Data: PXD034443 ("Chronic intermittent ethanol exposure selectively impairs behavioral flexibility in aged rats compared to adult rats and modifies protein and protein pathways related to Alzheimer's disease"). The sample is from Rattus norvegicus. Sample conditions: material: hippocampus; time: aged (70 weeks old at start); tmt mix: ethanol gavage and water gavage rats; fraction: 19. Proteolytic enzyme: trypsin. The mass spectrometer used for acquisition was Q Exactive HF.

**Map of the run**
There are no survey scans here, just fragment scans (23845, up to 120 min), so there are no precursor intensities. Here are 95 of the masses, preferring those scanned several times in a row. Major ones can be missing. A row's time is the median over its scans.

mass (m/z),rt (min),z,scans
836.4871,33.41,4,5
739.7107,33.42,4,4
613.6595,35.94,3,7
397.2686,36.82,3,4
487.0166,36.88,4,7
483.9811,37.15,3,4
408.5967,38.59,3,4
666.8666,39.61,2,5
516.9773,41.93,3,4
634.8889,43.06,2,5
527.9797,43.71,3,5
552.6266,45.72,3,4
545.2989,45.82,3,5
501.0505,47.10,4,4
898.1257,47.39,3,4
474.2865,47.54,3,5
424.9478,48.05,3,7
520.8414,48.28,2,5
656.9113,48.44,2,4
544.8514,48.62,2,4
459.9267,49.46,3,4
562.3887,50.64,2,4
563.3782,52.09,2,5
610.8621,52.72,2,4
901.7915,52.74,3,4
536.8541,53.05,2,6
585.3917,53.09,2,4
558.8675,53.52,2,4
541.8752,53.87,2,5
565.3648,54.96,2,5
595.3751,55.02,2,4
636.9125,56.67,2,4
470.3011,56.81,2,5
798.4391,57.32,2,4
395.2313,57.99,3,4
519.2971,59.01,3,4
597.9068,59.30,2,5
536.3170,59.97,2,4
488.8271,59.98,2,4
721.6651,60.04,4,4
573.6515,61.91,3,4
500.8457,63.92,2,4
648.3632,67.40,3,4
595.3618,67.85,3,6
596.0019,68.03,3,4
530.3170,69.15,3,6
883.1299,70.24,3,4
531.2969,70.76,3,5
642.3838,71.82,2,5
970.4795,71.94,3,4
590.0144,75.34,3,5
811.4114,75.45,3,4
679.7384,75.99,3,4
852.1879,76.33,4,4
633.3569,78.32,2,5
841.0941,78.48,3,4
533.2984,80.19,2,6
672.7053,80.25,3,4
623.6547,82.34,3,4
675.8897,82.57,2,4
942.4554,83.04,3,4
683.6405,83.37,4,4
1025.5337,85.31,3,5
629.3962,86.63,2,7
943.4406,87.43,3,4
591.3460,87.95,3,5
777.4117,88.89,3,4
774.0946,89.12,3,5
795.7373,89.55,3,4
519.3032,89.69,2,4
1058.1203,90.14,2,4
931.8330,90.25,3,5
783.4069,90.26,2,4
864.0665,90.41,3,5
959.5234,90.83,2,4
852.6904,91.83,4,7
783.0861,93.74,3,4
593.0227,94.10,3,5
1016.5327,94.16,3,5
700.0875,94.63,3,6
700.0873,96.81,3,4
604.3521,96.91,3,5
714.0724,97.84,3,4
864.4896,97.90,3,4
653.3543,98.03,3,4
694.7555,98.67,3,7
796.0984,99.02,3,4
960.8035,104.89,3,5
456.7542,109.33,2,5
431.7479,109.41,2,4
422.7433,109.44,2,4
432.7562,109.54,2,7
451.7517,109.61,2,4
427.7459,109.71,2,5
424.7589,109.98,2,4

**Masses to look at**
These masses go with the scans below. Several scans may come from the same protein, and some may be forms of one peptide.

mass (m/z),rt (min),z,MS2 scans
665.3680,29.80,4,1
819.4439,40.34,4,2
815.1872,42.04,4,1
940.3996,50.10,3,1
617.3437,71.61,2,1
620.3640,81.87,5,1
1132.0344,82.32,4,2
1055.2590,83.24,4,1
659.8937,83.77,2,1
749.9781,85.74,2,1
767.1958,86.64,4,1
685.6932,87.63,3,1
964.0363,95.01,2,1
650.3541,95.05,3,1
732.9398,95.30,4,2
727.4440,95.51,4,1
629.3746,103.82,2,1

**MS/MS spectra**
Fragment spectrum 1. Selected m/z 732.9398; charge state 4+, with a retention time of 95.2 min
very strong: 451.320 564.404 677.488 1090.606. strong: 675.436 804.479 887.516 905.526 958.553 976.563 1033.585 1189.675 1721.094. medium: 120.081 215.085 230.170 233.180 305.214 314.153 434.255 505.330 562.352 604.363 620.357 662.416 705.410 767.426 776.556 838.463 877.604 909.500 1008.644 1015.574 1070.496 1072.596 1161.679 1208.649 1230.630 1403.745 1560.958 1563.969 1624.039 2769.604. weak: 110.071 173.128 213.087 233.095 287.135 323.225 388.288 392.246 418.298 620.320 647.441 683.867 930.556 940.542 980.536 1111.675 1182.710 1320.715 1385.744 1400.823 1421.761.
Leading candidate: not identified

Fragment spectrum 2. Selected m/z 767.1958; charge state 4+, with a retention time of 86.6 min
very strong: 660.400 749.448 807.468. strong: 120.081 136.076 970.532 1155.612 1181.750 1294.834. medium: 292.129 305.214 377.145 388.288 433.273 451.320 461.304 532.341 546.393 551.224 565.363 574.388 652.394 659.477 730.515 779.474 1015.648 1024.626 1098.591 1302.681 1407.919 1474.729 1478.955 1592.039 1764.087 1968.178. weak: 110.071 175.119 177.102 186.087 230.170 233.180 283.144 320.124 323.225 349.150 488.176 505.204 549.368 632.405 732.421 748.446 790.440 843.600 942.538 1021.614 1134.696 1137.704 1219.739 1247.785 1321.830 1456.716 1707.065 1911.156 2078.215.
Leading candidate: (tmtpro)-QVQFYQGFGDLAILK(tmtpro)PSNK(tmtpro)
Estimated confidence: 99%
From: Unconventional myosin-Ie (Myo1e, Q63356)
Explained peaks:
mz,ion
451.320,y1
565.363,y2
652.394,y3
749.448,y4
1181.750,y5
1294.834,y6
1407.919,y7
1478.955,y8
1592.039,y9
1707.065,y10
1764.087,y11
1911.156,y12
1968.178,y13
433.273,b1
532.341,b2
660.400,b3
807.468,b4
970.532,b5
1098.591,b6
1155.612,b7
1302.681,b8
1474.729,b10
732.421,y4-NH3
2078.215,y14-H2O
790.440,b4-NH3
1456.716,b10-H2O
632.405,a3
779.474,a4
942.538,a5
186.087,int(QG)
292.129,int(YQ)
320.124,int(FGD)
349.150,int(YQG)
377.145,int(GFGD)
546.393,int(LK(tmtpro))
659.477,int(ILK(tmtpro))
730.515,int(AILK(tmtpro))
120.081,immonium F
136.076,immonium Y
305.214,whole tag

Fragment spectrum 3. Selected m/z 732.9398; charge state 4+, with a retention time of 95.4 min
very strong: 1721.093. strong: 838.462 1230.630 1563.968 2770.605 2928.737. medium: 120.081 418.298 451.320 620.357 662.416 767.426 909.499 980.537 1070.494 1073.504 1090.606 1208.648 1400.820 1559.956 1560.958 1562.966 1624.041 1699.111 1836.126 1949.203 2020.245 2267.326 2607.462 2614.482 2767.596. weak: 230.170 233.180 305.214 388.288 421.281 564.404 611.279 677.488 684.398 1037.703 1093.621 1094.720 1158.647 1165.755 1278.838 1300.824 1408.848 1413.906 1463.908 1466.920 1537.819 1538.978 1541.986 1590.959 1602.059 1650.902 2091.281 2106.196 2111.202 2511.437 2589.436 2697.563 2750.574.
Leading candidate: (tmtpro)-LSDFAAALDPPLLIAK(tmtpro)PNK(tmtpro) + a sodium ion in place of a proton (+21.982 Da) (site open)
Estimated confidence: 90%
From: Sodium channel protein type 2 subunit alpha (Scn2a, P04775) (or a close relative)
Explained peaks:
mz,ion
451.320,y1
662.416,y3
1094.720,y4
1165.755,y5
1278.838,y6
1602.059,y9
1699.111,y10
1836.126,y11
1949.203,y12
2020.245,y13
2091.281,y14
2511.437,y18
418.298,b1
620.357,b3
767.426,b4
838.462,b5
909.499,b6
980.537,b7
1093.621,b8
1230.630,b9
1537.819,b12
1650.902,b13
2267.326,b16
2928.737,prec
421.281,int(PPLL)
120.081,immonium F
305.214,whole tag

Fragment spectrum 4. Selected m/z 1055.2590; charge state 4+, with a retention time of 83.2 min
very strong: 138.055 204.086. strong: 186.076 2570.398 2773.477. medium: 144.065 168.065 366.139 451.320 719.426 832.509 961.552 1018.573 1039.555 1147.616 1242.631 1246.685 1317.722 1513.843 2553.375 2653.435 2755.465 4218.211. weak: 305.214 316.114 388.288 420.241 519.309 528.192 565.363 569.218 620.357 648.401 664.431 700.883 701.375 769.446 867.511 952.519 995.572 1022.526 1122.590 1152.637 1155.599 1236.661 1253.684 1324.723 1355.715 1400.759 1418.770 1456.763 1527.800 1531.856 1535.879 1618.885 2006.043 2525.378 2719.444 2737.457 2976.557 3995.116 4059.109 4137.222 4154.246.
Leading candidate: (tmtpro)-DVTVIEGEVATISC(cam)QVNK(tmtpro) with an N-glycan of about 1648 Da, composition not settled
Estimated confidence: 90%
From: Cell adhesion molecule 1 (Cadm1, Q6AYP5)
Explained peaks:
mz,ion
451.320,y1
565.363,y2
664.431,y3
952.519,y5
1039.555,y6
1152.637,y7
1253.684,y8
1324.723,y9
420.241,b1
519.309,b2
620.357,b3
719.426,b4
832.509,b5
961.552,b6
1018.573,b7
1147.616,b8
1246.685,b9
1317.722,b10
1418.770,b11
1531.856,b12
1618.885,b13
2006.043,b16
1022.526,y6-NH3
1236.661,y8-NH3
1400.759,b11-H2O
1513.843,b12-H2O
138.055,HexNAc fragment
144.065,HexNAc fragment
168.065,HexNAc-2H2O
186.076,HexNAc-H2O
204.086,HexNAc
366.139,HexHexNAc
528.192,Hex2HexNAc
2570.398,Y0
2773.477,Y1
2976.557,Y2
316.114,int(EGE)
305.214,whole tag

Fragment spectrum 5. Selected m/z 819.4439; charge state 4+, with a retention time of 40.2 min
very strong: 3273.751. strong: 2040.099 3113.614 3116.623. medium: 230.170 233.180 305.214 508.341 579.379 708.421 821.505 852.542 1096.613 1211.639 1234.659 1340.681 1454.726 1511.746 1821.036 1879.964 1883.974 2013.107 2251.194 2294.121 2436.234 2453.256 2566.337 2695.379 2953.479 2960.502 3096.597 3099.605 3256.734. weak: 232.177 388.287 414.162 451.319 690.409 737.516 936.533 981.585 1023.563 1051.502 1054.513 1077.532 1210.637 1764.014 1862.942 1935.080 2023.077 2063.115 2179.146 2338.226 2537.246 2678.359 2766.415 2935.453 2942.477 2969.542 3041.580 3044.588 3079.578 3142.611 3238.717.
Leading candidate: (tmtpro)-K(tmtpro)DEDDENGPK(tmtpro)PNSDLEAGK(tmtpro)
Estimated confidence: 99%
From: Sodium channel protein type 2 subunit alpha (Scn2a, P04775)
Explained peaks:
mz,ion
451.319,y1
508.341,y2
579.379,y3
708.421,y4
821.505,y5
936.533,y6
1023.563,y7
1234.659,y9
1764.014,y11
1821.036,y12
1935.080,y13
2179.146,y15
737.516,b1
852.542,b2
981.585,b3
1096.613,b4
1211.639,b5
1340.681,b6
1454.726,b7
1511.746,b8
690.409,y4-H2O
2023.077,b10-H2O
2436.234,b14-H2O
2678.359,b16-H2O
414.162,int(PNSD)
305.214,whole tag

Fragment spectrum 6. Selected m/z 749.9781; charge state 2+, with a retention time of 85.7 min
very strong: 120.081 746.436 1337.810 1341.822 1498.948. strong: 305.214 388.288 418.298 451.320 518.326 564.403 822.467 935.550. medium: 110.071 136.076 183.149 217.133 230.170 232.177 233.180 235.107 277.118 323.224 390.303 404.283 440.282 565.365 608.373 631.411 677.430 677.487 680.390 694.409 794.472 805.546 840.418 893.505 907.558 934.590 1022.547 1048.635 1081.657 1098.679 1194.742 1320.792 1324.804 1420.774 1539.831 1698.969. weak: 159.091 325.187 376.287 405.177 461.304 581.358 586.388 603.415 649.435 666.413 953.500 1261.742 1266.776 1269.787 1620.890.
Leading candidate: (tmtpro)-LFEQILK(tmtpro)
Estimated confidence: 99%
From: Calcium/calmodulin-dependent protein kinase type 1 (Camk1, Q63450)
Explained peaks:
mz,ion
451.320,y1
564.403,y2
677.487,y3
805.546,y4
934.590,y5
1081.657,y6
418.298,b1
565.365,b2
694.409,b3
822.467,b4
935.550,b5
1048.635,b6
390.303,a1
666.413,a3
794.472,a4
907.558,a5
1498.948,prec
405.177,int(FEQ)
120.081,immonium F
305.214,whole tag

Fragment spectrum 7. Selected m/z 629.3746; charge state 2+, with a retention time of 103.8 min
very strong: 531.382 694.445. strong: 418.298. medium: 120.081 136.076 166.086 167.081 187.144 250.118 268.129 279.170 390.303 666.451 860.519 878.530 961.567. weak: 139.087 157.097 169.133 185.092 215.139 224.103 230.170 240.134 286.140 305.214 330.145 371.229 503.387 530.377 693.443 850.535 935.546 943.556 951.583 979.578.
Leading candidate: (tmtpro)-ILYPSTLF
Estimated confidence: 99%
From: Serine/threonine-protein phosphatase 2B catalytic subunit beta isoform (Ppp3cb, P20651)
Explained peaks:
mz,ion
166.086,y1
279.170,y2
418.298,b1
531.382,b2
694.445,b3
878.530,b5
979.578,b6
860.519,b5-H2O
961.567,b6-H2O
390.303,a1
503.387,a2
666.451,a3
850.535,a5
951.583,a6
157.097,int(PS-CO)
167.081,int(PS-H2O)
185.092,int(PS)
187.144,int(TL-CO)
215.139,int(TL)
268.129,int(PST-H2O)
286.140,int(PST)
120.081,immonium F
136.076,immonium Y
305.214,whole tag

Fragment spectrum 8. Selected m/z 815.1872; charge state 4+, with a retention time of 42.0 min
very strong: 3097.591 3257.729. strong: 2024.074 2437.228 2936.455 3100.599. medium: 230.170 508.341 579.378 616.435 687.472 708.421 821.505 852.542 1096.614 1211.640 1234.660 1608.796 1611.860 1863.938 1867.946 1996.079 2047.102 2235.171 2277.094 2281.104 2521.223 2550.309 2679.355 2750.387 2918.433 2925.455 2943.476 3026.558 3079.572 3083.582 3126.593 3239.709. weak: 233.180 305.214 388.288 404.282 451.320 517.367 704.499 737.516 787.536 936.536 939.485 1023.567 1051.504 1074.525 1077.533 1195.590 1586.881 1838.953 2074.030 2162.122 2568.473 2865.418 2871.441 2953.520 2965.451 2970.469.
Compared with scan 5, the neutral mass is about 17.03 Da lighter. The peaks in common include scan 5's y1, y2, y3, y4, y5, y6, y7 and y9. Shifted by that mass: scan 5's y15 to 2162.122.
Leading candidate: (tmtpro)-K(tmtpro)DEDDEN(-nh3)GPK(tmtpro)PNSDLEAGK(tmtpro)
Estimated confidence: 70%
From: Sodium channel protein type 2 subunit alpha (Scn2a, P04775), if the peptide is right
Explained peaks:
mz,ion
451.320,y1
508.341,y2
579.378,y3
708.421,y4
821.505,y5
936.536,y6
1023.567,y7
1234.660,y9
2047.102,y14
2162.122,y15
2521.223,y18
737.516,b1
852.542,b2
1096.614,b4
1211.640,b5
2024.074,b10
2235.171,b12
2437.228,b14
2550.309,b15
2679.355,b16
2750.387,b17
1996.079,a10
3257.729,prec
305.214,whole tag

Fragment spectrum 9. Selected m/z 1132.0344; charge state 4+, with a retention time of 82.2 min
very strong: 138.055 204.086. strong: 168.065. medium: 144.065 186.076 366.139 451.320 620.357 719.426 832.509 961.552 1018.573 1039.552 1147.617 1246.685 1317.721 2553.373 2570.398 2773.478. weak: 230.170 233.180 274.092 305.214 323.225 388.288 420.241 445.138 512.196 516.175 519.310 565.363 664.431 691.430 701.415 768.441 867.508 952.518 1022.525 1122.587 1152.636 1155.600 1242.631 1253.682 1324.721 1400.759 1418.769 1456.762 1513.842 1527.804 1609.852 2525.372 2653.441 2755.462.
Leading candidate: (tmtpro)-DVTVIEGEVATISC(cam)QVNK(tmtpro) plus an N-glycan near 1955 Da; its composition is open
Estimated confidence: 90%
From: Cell adhesion molecule 1 (Cadm1, Q6AYP5)
Explained peaks:
mz,ion
451.320,y1
565.363,y2
664.431,y3
952.518,y5
1039.552,y6
1152.636,y7
1253.682,y8
1324.721,y9
1609.852,y12
420.241,b1
519.310,b2
620.357,b3
719.426,b4
832.509,b5
961.552,b6
1018.573,b7
1147.617,b8
1246.685,b9
1317.721,b10
1418.769,b11
1022.525,y6-NH3
701.415,b4-H2O
1400.759,b11-H2O
1513.842,b12-H2O
691.430,a4
138.055,HexNAc fragment
144.065,HexNAc fragment
168.065,HexNAc-2H2O
186.076,HexNAc-H2O
204.086,HexNAc
274.092,NeuAc-H2O
366.139,HexHexNAc
2570.398,Y0
2773.478,Y1
305.214,whole tag

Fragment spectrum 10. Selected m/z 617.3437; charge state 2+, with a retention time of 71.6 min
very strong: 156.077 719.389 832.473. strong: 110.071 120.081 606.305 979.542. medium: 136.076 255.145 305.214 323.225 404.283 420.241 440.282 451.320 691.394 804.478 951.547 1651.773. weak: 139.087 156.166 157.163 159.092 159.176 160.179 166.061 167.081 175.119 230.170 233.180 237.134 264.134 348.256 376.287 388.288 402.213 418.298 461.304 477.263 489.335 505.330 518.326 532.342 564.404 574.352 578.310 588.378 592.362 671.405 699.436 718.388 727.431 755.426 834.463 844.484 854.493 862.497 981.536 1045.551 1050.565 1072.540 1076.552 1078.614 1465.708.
Leading candidate: (tmtpro)-DGELLFVH
Estimated confidence: 99%
From: Calpain-2 catalytic subunit (Capn2, Q07009)
Explained peaks:
mz,ion
156.077,y1
255.145,y2
402.213,y3
420.241,b1
477.263,b2
606.305,b3
719.389,b4
832.473,b5
979.542,b6
1078.614,b7
237.134,y2-H2O
578.310,a3
691.394,a4
804.478,a5
951.547,a6
110.071,immonium H
120.081,immonium F
305.214,whole tag

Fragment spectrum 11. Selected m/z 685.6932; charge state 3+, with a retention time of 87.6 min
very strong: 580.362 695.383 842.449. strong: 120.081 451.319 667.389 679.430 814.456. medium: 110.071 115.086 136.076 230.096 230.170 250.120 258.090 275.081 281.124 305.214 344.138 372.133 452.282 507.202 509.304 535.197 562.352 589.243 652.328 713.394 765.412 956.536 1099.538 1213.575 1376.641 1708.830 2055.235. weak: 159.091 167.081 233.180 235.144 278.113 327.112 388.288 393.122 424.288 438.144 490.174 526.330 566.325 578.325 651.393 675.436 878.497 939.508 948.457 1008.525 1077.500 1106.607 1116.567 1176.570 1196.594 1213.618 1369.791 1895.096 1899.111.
Leading candidate: (tmtpro)-FGWFPC(cam)NYVEK(tmtpro)
Estimated confidence: 99%
From: Intersectin 2 (Itsn2, A0A8I6A8K6)
Explained peaks:
mz,ion
451.319,y1
580.362,y2
679.430,y3
956.536,y5
1116.567,y6
1213.618,y7
452.282,b1
509.304,b2
695.383,b3
842.449,b4
939.508,b5
1099.538,b6
1213.575,b7
1376.641,b8
562.352,y2-H2O
1196.594,y7-NH3
424.288,a1
667.389,a3
814.456,a4
230.096,int(PC(cam)-CO)
250.120,int(NY-CO)
258.090,int(PC(cam))
275.081,int(C(cam)N)
278.113,int(NY)
372.133,int(PC(cam)N)
438.144,int(C(cam)NY)
535.197,int(PC(cam)NY)
120.081,immonium F
136.076,immonium Y
159.091,immonium W
305.214,whole tag

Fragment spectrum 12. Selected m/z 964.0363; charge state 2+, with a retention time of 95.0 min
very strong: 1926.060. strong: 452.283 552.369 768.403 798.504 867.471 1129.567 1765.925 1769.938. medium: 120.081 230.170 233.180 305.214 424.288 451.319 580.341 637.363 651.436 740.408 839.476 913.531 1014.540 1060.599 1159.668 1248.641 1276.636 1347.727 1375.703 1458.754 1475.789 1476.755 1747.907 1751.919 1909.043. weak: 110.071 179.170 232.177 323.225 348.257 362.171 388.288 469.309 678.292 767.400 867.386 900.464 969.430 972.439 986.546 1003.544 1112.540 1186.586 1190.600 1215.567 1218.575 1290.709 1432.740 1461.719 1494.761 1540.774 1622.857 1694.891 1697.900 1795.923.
Leading candidate: (tmtpro)-FQGMVFDFVTK(tmtpro)
Estimated confidence: 99%
From: Sodium channel protein type 2 subunit alpha (Scn2a, P04775)
Explained peaks:
mz,ion
451.319,y1
552.369,y2
651.436,y3
798.504,y4
913.531,y5
1060.599,y6
1159.668,y7
1290.709,y8
1347.727,y9
1475.789,y10
452.283,b1
580.341,b2
637.363,b3
768.403,b4
867.471,b5
1014.540,b6
1129.567,b7
1276.636,b8
1375.703,b9
1476.755,b10
1112.540,b7-NH3
424.288,a1
740.408,a4
839.476,a5
986.546,a6
1248.641,a8
362.171,int(VFD)
120.081,immonium F
305.214,whole tag

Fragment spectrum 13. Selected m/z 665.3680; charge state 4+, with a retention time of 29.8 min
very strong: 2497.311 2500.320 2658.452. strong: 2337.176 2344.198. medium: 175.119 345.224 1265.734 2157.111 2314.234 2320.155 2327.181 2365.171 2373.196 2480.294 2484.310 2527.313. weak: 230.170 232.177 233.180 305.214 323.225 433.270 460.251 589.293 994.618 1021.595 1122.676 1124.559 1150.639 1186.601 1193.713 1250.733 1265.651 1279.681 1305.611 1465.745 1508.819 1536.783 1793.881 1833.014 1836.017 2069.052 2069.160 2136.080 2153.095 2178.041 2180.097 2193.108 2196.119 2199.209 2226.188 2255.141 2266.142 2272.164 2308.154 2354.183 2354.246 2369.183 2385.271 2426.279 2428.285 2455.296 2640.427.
Leading candidate: (tmtpro)-QK(tmtpro)EQAGEEEK(tmtpro)EDAVR
Estimated confidence: 90%
From: Sodium channel protein type 2 subunit alpha (Scn2a, P04775)
Explained peaks:
mz,ion
175.119,y1
345.224,y3
460.251,y4
589.293,y5
1021.595,y6
1150.639,y7
1279.681,y8
1465.745,y10
1536.783,y11
1793.881,y13
2226.188,y14
433.270,b1
994.618,b3
1122.676,b4
1193.713,b5
1250.733,b6
1508.819,b8
2199.209,b11
2314.234,b12
2385.271,b13
2658.452,prec
305.214,whole tag

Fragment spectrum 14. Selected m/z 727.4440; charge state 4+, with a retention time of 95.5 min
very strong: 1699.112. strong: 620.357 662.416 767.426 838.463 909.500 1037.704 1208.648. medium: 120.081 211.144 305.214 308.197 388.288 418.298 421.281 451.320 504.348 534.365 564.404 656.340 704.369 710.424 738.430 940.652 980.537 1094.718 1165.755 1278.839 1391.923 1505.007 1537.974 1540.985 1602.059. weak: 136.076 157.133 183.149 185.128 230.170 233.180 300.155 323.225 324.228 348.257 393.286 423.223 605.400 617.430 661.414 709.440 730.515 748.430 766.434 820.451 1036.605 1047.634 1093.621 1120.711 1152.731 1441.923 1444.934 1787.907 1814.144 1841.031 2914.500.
Against scan 3, the neutral mass is about 21.98 Da lighter. Shared peaks include that scan's b8, y1, y3, y4, y5, y6, y9 and y10. Moved by the same mass: that scan's b9 to 1208.648, y11 to 1814.144.
Leading candidate: (tmtpro)-LSDFAAALDPPLLIAK(tmtpro)PNK(tmtpro)
Estimated confidence: 99%
From: Sodium channel protein type 2 subunit alpha (Scn2a, P04775) (or a close relative)
Explained peaks:
mz,ion
451.320,y1
662.416,y3
1094.718,y4
1165.755,y5
1278.839,y6
1391.923,y7
1505.007,y8
1602.059,y9
1699.112,y10
1814.144,y11
418.298,b1
620.357,b3
767.426,b4
838.463,b5
909.500,b6
980.537,b7
1093.621,b8
1208.648,b9
820.451,b5-H2O
157.133,int(AL-CO)
183.149,int(PL-CO)
185.128,int(AL)
211.144,int(PL)
300.155,int(ALD)
308.197,int(PPL)
324.228,int(PLL)
421.281,int(PPLL)
423.223,int(LDPP)
504.348,int(AK(tmtpro))
534.365,int(PPLLI)
605.400,int(PPLLIA)
617.430,int(IAK(tmtpro))
730.515,int(LIAK(tmtpro))
940.652,int(PLLIAK(tmtpro))
120.081,immonium F
305.214,whole tag

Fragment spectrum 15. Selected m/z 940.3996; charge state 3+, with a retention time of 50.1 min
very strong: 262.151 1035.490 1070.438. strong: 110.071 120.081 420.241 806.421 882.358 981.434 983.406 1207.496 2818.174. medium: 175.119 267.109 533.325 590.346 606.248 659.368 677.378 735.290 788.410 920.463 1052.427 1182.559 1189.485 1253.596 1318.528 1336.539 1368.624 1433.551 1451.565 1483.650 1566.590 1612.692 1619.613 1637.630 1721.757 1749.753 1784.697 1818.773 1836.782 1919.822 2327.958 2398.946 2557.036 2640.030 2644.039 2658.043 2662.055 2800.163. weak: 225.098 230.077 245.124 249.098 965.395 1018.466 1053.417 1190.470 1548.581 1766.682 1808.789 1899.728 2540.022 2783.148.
Leading candidate: (tmtpro)-DIGSENDFADDEHSTFEDNDSR
Estimated confidence: 99%
From: Sodium channel protein type 2 subunit alpha (Scn2a, P04775)
Explained peaks:
mz,ion
175.119,y1
262.151,y2
606.248,y5
735.290,y6
882.358,y7
983.406,y8
1070.438,y9
1207.496,y10
1336.539,y11
1451.565,y12
1566.590,y13
1637.630,y14
1784.697,y15
1899.728,y16
420.241,b1
533.325,b2
590.346,b3
677.378,b4
806.421,b5
920.463,b6
1035.490,b7
1182.559,b8
1253.596,b9
1368.624,b10
1483.650,b11
1612.692,b12
1749.753,b13
1836.782,b14
245.124,y2-NH3
965.395,y8-H2O
1052.427,y9-H2O
1053.417,y9-NH3
1189.485,y10-H2O
1190.470,y10-NH3
1318.528,y11-H2O
1433.551,y12-H2O
1548.581,y13-H2O
1619.613,y14-H2O
1766.682,y15-H2O
659.368,b4-H2O
788.410,b5-H2O
1018.466,b7-NH3
1818.773,b14-H2O
1919.822,b15-H2O
2540.022,b20-H2O
1721.757,a13
1808.789,a14
225.098,int(HS)
230.077,int(ND)
249.098,int(EH-H2O)
267.109,int(EH)
110.071,immonium H
120.081,immonium F

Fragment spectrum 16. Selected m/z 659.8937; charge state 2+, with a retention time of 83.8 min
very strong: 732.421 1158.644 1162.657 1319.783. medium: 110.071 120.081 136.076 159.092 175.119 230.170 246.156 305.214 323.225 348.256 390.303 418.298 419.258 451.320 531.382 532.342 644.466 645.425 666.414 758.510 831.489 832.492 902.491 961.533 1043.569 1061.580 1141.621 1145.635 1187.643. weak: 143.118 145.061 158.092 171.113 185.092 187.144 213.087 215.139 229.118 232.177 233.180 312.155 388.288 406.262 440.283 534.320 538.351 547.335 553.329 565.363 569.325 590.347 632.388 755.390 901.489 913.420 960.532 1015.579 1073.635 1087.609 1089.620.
Leading candidate: (tmtpro)-ILNLWEAR
Estimated confidence: 99%
From: Netrin receptor UNC5A (Unc5a, O08721) (or a close relative)
Explained peaks:
mz,ion
175.119,y1
246.156,y2
901.489,y7
418.298,b1
531.382,b2
645.425,b3
758.510,b4
1073.635,b6
158.092,y1-NH3
390.303,a1
159.092,immonium W
305.214,whole tag

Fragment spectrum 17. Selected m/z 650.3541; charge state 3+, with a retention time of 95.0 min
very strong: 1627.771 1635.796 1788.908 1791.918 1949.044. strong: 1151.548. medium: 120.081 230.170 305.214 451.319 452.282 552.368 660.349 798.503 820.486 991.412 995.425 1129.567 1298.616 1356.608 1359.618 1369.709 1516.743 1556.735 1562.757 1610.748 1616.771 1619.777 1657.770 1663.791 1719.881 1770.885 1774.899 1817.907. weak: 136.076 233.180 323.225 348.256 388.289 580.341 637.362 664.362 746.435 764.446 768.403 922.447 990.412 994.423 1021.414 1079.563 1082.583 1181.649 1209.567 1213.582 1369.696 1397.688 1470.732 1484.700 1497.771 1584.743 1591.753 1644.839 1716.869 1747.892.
Leading candidate: (tmtpro)-FQGMVFDFVTK(tmtpro) with a sodium ion in place of a proton (+21.982 Da); the site is not settled
Estimated confidence: 40%
From: Sodium channel protein type 2 subunit alpha (Scn2a, P04775), if the peptide is right
Explained peaks:
mz,ion
451.319,y1
552.368,y2
798.503,y4
1082.583,y6
1181.649,y7
1369.709,y9
1497.771,y10
452.282,b1
580.341,b2
637.362,b3
768.403,b4
1151.548,b7
1298.616,b8
1397.688,b9
1369.696,a9
1949.044,prec
120.081,immonium F
305.214,whole tag

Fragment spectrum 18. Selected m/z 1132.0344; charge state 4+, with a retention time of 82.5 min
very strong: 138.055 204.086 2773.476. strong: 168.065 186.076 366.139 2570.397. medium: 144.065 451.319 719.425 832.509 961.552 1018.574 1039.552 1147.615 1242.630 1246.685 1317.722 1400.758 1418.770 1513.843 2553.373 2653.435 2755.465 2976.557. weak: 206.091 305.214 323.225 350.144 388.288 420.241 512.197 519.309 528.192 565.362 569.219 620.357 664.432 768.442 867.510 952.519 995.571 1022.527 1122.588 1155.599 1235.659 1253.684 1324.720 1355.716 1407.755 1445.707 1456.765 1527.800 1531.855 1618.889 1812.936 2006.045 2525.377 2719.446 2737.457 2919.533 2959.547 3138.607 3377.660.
Leading candidate: (tmtpro)-DVTVIEGEVATISC(cam)QVNK(tmtpro), glycosylated (about 1955 Da of glycan, composition uncertain)
Estimated confidence: 90%
From: Cell adhesion molecule 1 (Cadm1, Q6AYP5)
Explained peaks:
mz,ion
451.319,y1
565.362,y2
664.432,y3
952.519,y5
1039.552,y6
1253.684,y8
1324.720,y9
420.241,b1
519.309,b2
620.357,b3
719.425,b4
832.509,b5
961.552,b6
1018.574,b7
1147.615,b8
1246.685,b9
1317.722,b10
1418.770,b11
1531.855,b12
1618.889,b13
2006.045,b16
1022.527,y6-NH3
1400.758,b11-H2O
1513.843,b12-H2O
138.055,HexNAc fragment
144.065,HexNAc fragment
168.065,HexNAc-2H2O
186.076,HexNAc-H2O
204.086,HexNAc
366.139,HexHexNAc
528.192,Hex2HexNAc
2570.397,Y0
2773.476,Y1
2976.557,Y2
3138.607,Y3
305.214,whole tag

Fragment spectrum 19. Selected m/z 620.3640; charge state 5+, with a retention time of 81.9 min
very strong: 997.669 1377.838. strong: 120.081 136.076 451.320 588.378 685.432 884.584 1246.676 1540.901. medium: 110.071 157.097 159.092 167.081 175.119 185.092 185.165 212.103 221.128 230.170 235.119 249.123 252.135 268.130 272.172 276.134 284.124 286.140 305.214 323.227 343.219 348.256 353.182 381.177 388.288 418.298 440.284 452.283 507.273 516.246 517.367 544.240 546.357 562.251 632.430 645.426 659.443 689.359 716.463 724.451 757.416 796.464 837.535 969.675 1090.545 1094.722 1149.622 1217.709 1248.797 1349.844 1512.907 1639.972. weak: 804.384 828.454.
Leading candidate: (tmtpro)-FK(tmtpro)LPPGEYVLVPSTFEPHK(tmtpro)
Estimated confidence: 99%
From: Calpain-2 catalytic subunit (Capn2, Q07009)
Explained peaks:
mz,ion
451.320,y1
588.378,y2
685.432,y3
343.219,y3^2
1149.622,y7
1246.676,y8
452.283,b1
884.584,b2
997.669,b3
1094.722,b4
1248.797,b6
1377.838,b7
1540.901,b8
1639.972,b9
796.464,y4-H2O
969.675,a3
1349.844,a7
1512.907,a8
157.097,int(PS-CO)
167.081,int(PS-H2O)
185.092,int(PS)
221.128,int(TF-CO)
235.119,int(PH)
249.123,int(TF)
252.135,int(PPG)
268.130,int(PST-H2O)
284.124,int(PGE)
286.140,int(PST)
381.177,int(PPGE)
544.240,int(PPGEY)
562.251,int(PSTFE)
110.071,immonium H
120.081,immonium F
136.076,immonium Y
305.214,whole tag

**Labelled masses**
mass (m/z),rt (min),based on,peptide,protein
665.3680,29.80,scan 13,(tmtpro)-QK(tmtpro)EQAGEEEK(tmtpro)EDAVR,Scn2a
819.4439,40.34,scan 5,(tmtpro)-K(tmtpro)DEDDENGPK(tmtpro)PNSDLEAGK(tmtpro),Scn2a
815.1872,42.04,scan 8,(tmtpro)-K(tmtpro)DEDDEN(-nh3)GPK(tmtpro)PNSDLEAGK(tmtpro) (uncertain),"Scn2a, if the peptide is right"
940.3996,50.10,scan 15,(tmtpro)-DIGSENDFADDEHSTFEDNDSR,Scn2a
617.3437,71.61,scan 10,(tmtpro)-DGELLFVH,Capn2
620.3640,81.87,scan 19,(tmtpro)-FK(tmtpro)LPPGEYVLVPSTFEPHK(tmtpro),Capn2
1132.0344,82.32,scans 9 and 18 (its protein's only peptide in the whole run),(tmtpro)-DVTVIEGEVATISC(cam)QVNK(tmtpro) carrying about 1955 Da of N-glycan of unsettled composition,Cadm1 (rests on one peptide)
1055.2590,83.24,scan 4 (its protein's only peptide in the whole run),"(tmtpro)-DVTVIEGEVATISC(cam)QVNK(tmtpro) with an N-glycan of about 1648 Da, composition not settled",Cadm1 (rests on one peptide)
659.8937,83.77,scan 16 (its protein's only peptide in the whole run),(tmtpro)-ILNLWEAR,Unc5a (or a close relative) (rests on one peptide)
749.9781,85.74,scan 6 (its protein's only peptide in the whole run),(tmtpro)-LFEQILK(tmtpro),Camk1 (rests on one peptide)
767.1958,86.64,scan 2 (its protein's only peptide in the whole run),(tmtpro)-QVQFYQGFGDLAILK(tmtpro)PSNK(tmtpro),Myo1e (rests on one peptide)
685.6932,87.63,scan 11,(tmtpro)-FGWFPC(cam)NYVEK(tmtpro),Itsn2
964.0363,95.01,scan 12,(tmtpro)-FQGMVFDFVTK(tmtpro),Scn2a
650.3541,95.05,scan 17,(tmtpro)-FQGMVFDFVTK(tmtpro) with a sodium ion in place of a proton (+21.982 Da); the site is not settled (only a guess),"Scn2a, if the peptide is right"
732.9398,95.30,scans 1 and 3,(tmtpro)-LSDFAAALDPPLLIAK(tmtpro)PNK(tmtpro) + a sodium ion in place of a proton (+21.982 Da) (site open),Scn2a (or a close relative)
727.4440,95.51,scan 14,(tmtpro)-LSDFAAALDPPLLIAK(tmtpro)PNK(tmtpro),Scn2a (or a close relative)
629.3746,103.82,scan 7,(tmtpro)-ILYPSTLF,Ppp3cb

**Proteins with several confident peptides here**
- Scans 3, 5, 12, 13, 14 and 15: 5 peptides of Sodium channel protein type 2 subunit alpha (Scn2a, P04775). These scans cover residues 42-60, 510-524, 586-607, 1520-1530 and 1818-1836 of its 2005 residues. 1 of the peptides could also come from a close relative. Scans 8 and 17 may belong here too.
- Scans 10 and 19: 2 peptides of Calpain-2 catalytic subunit (Capn2, Q07009). These scans cover residues 162-169 and 475-493 of its 700 residues.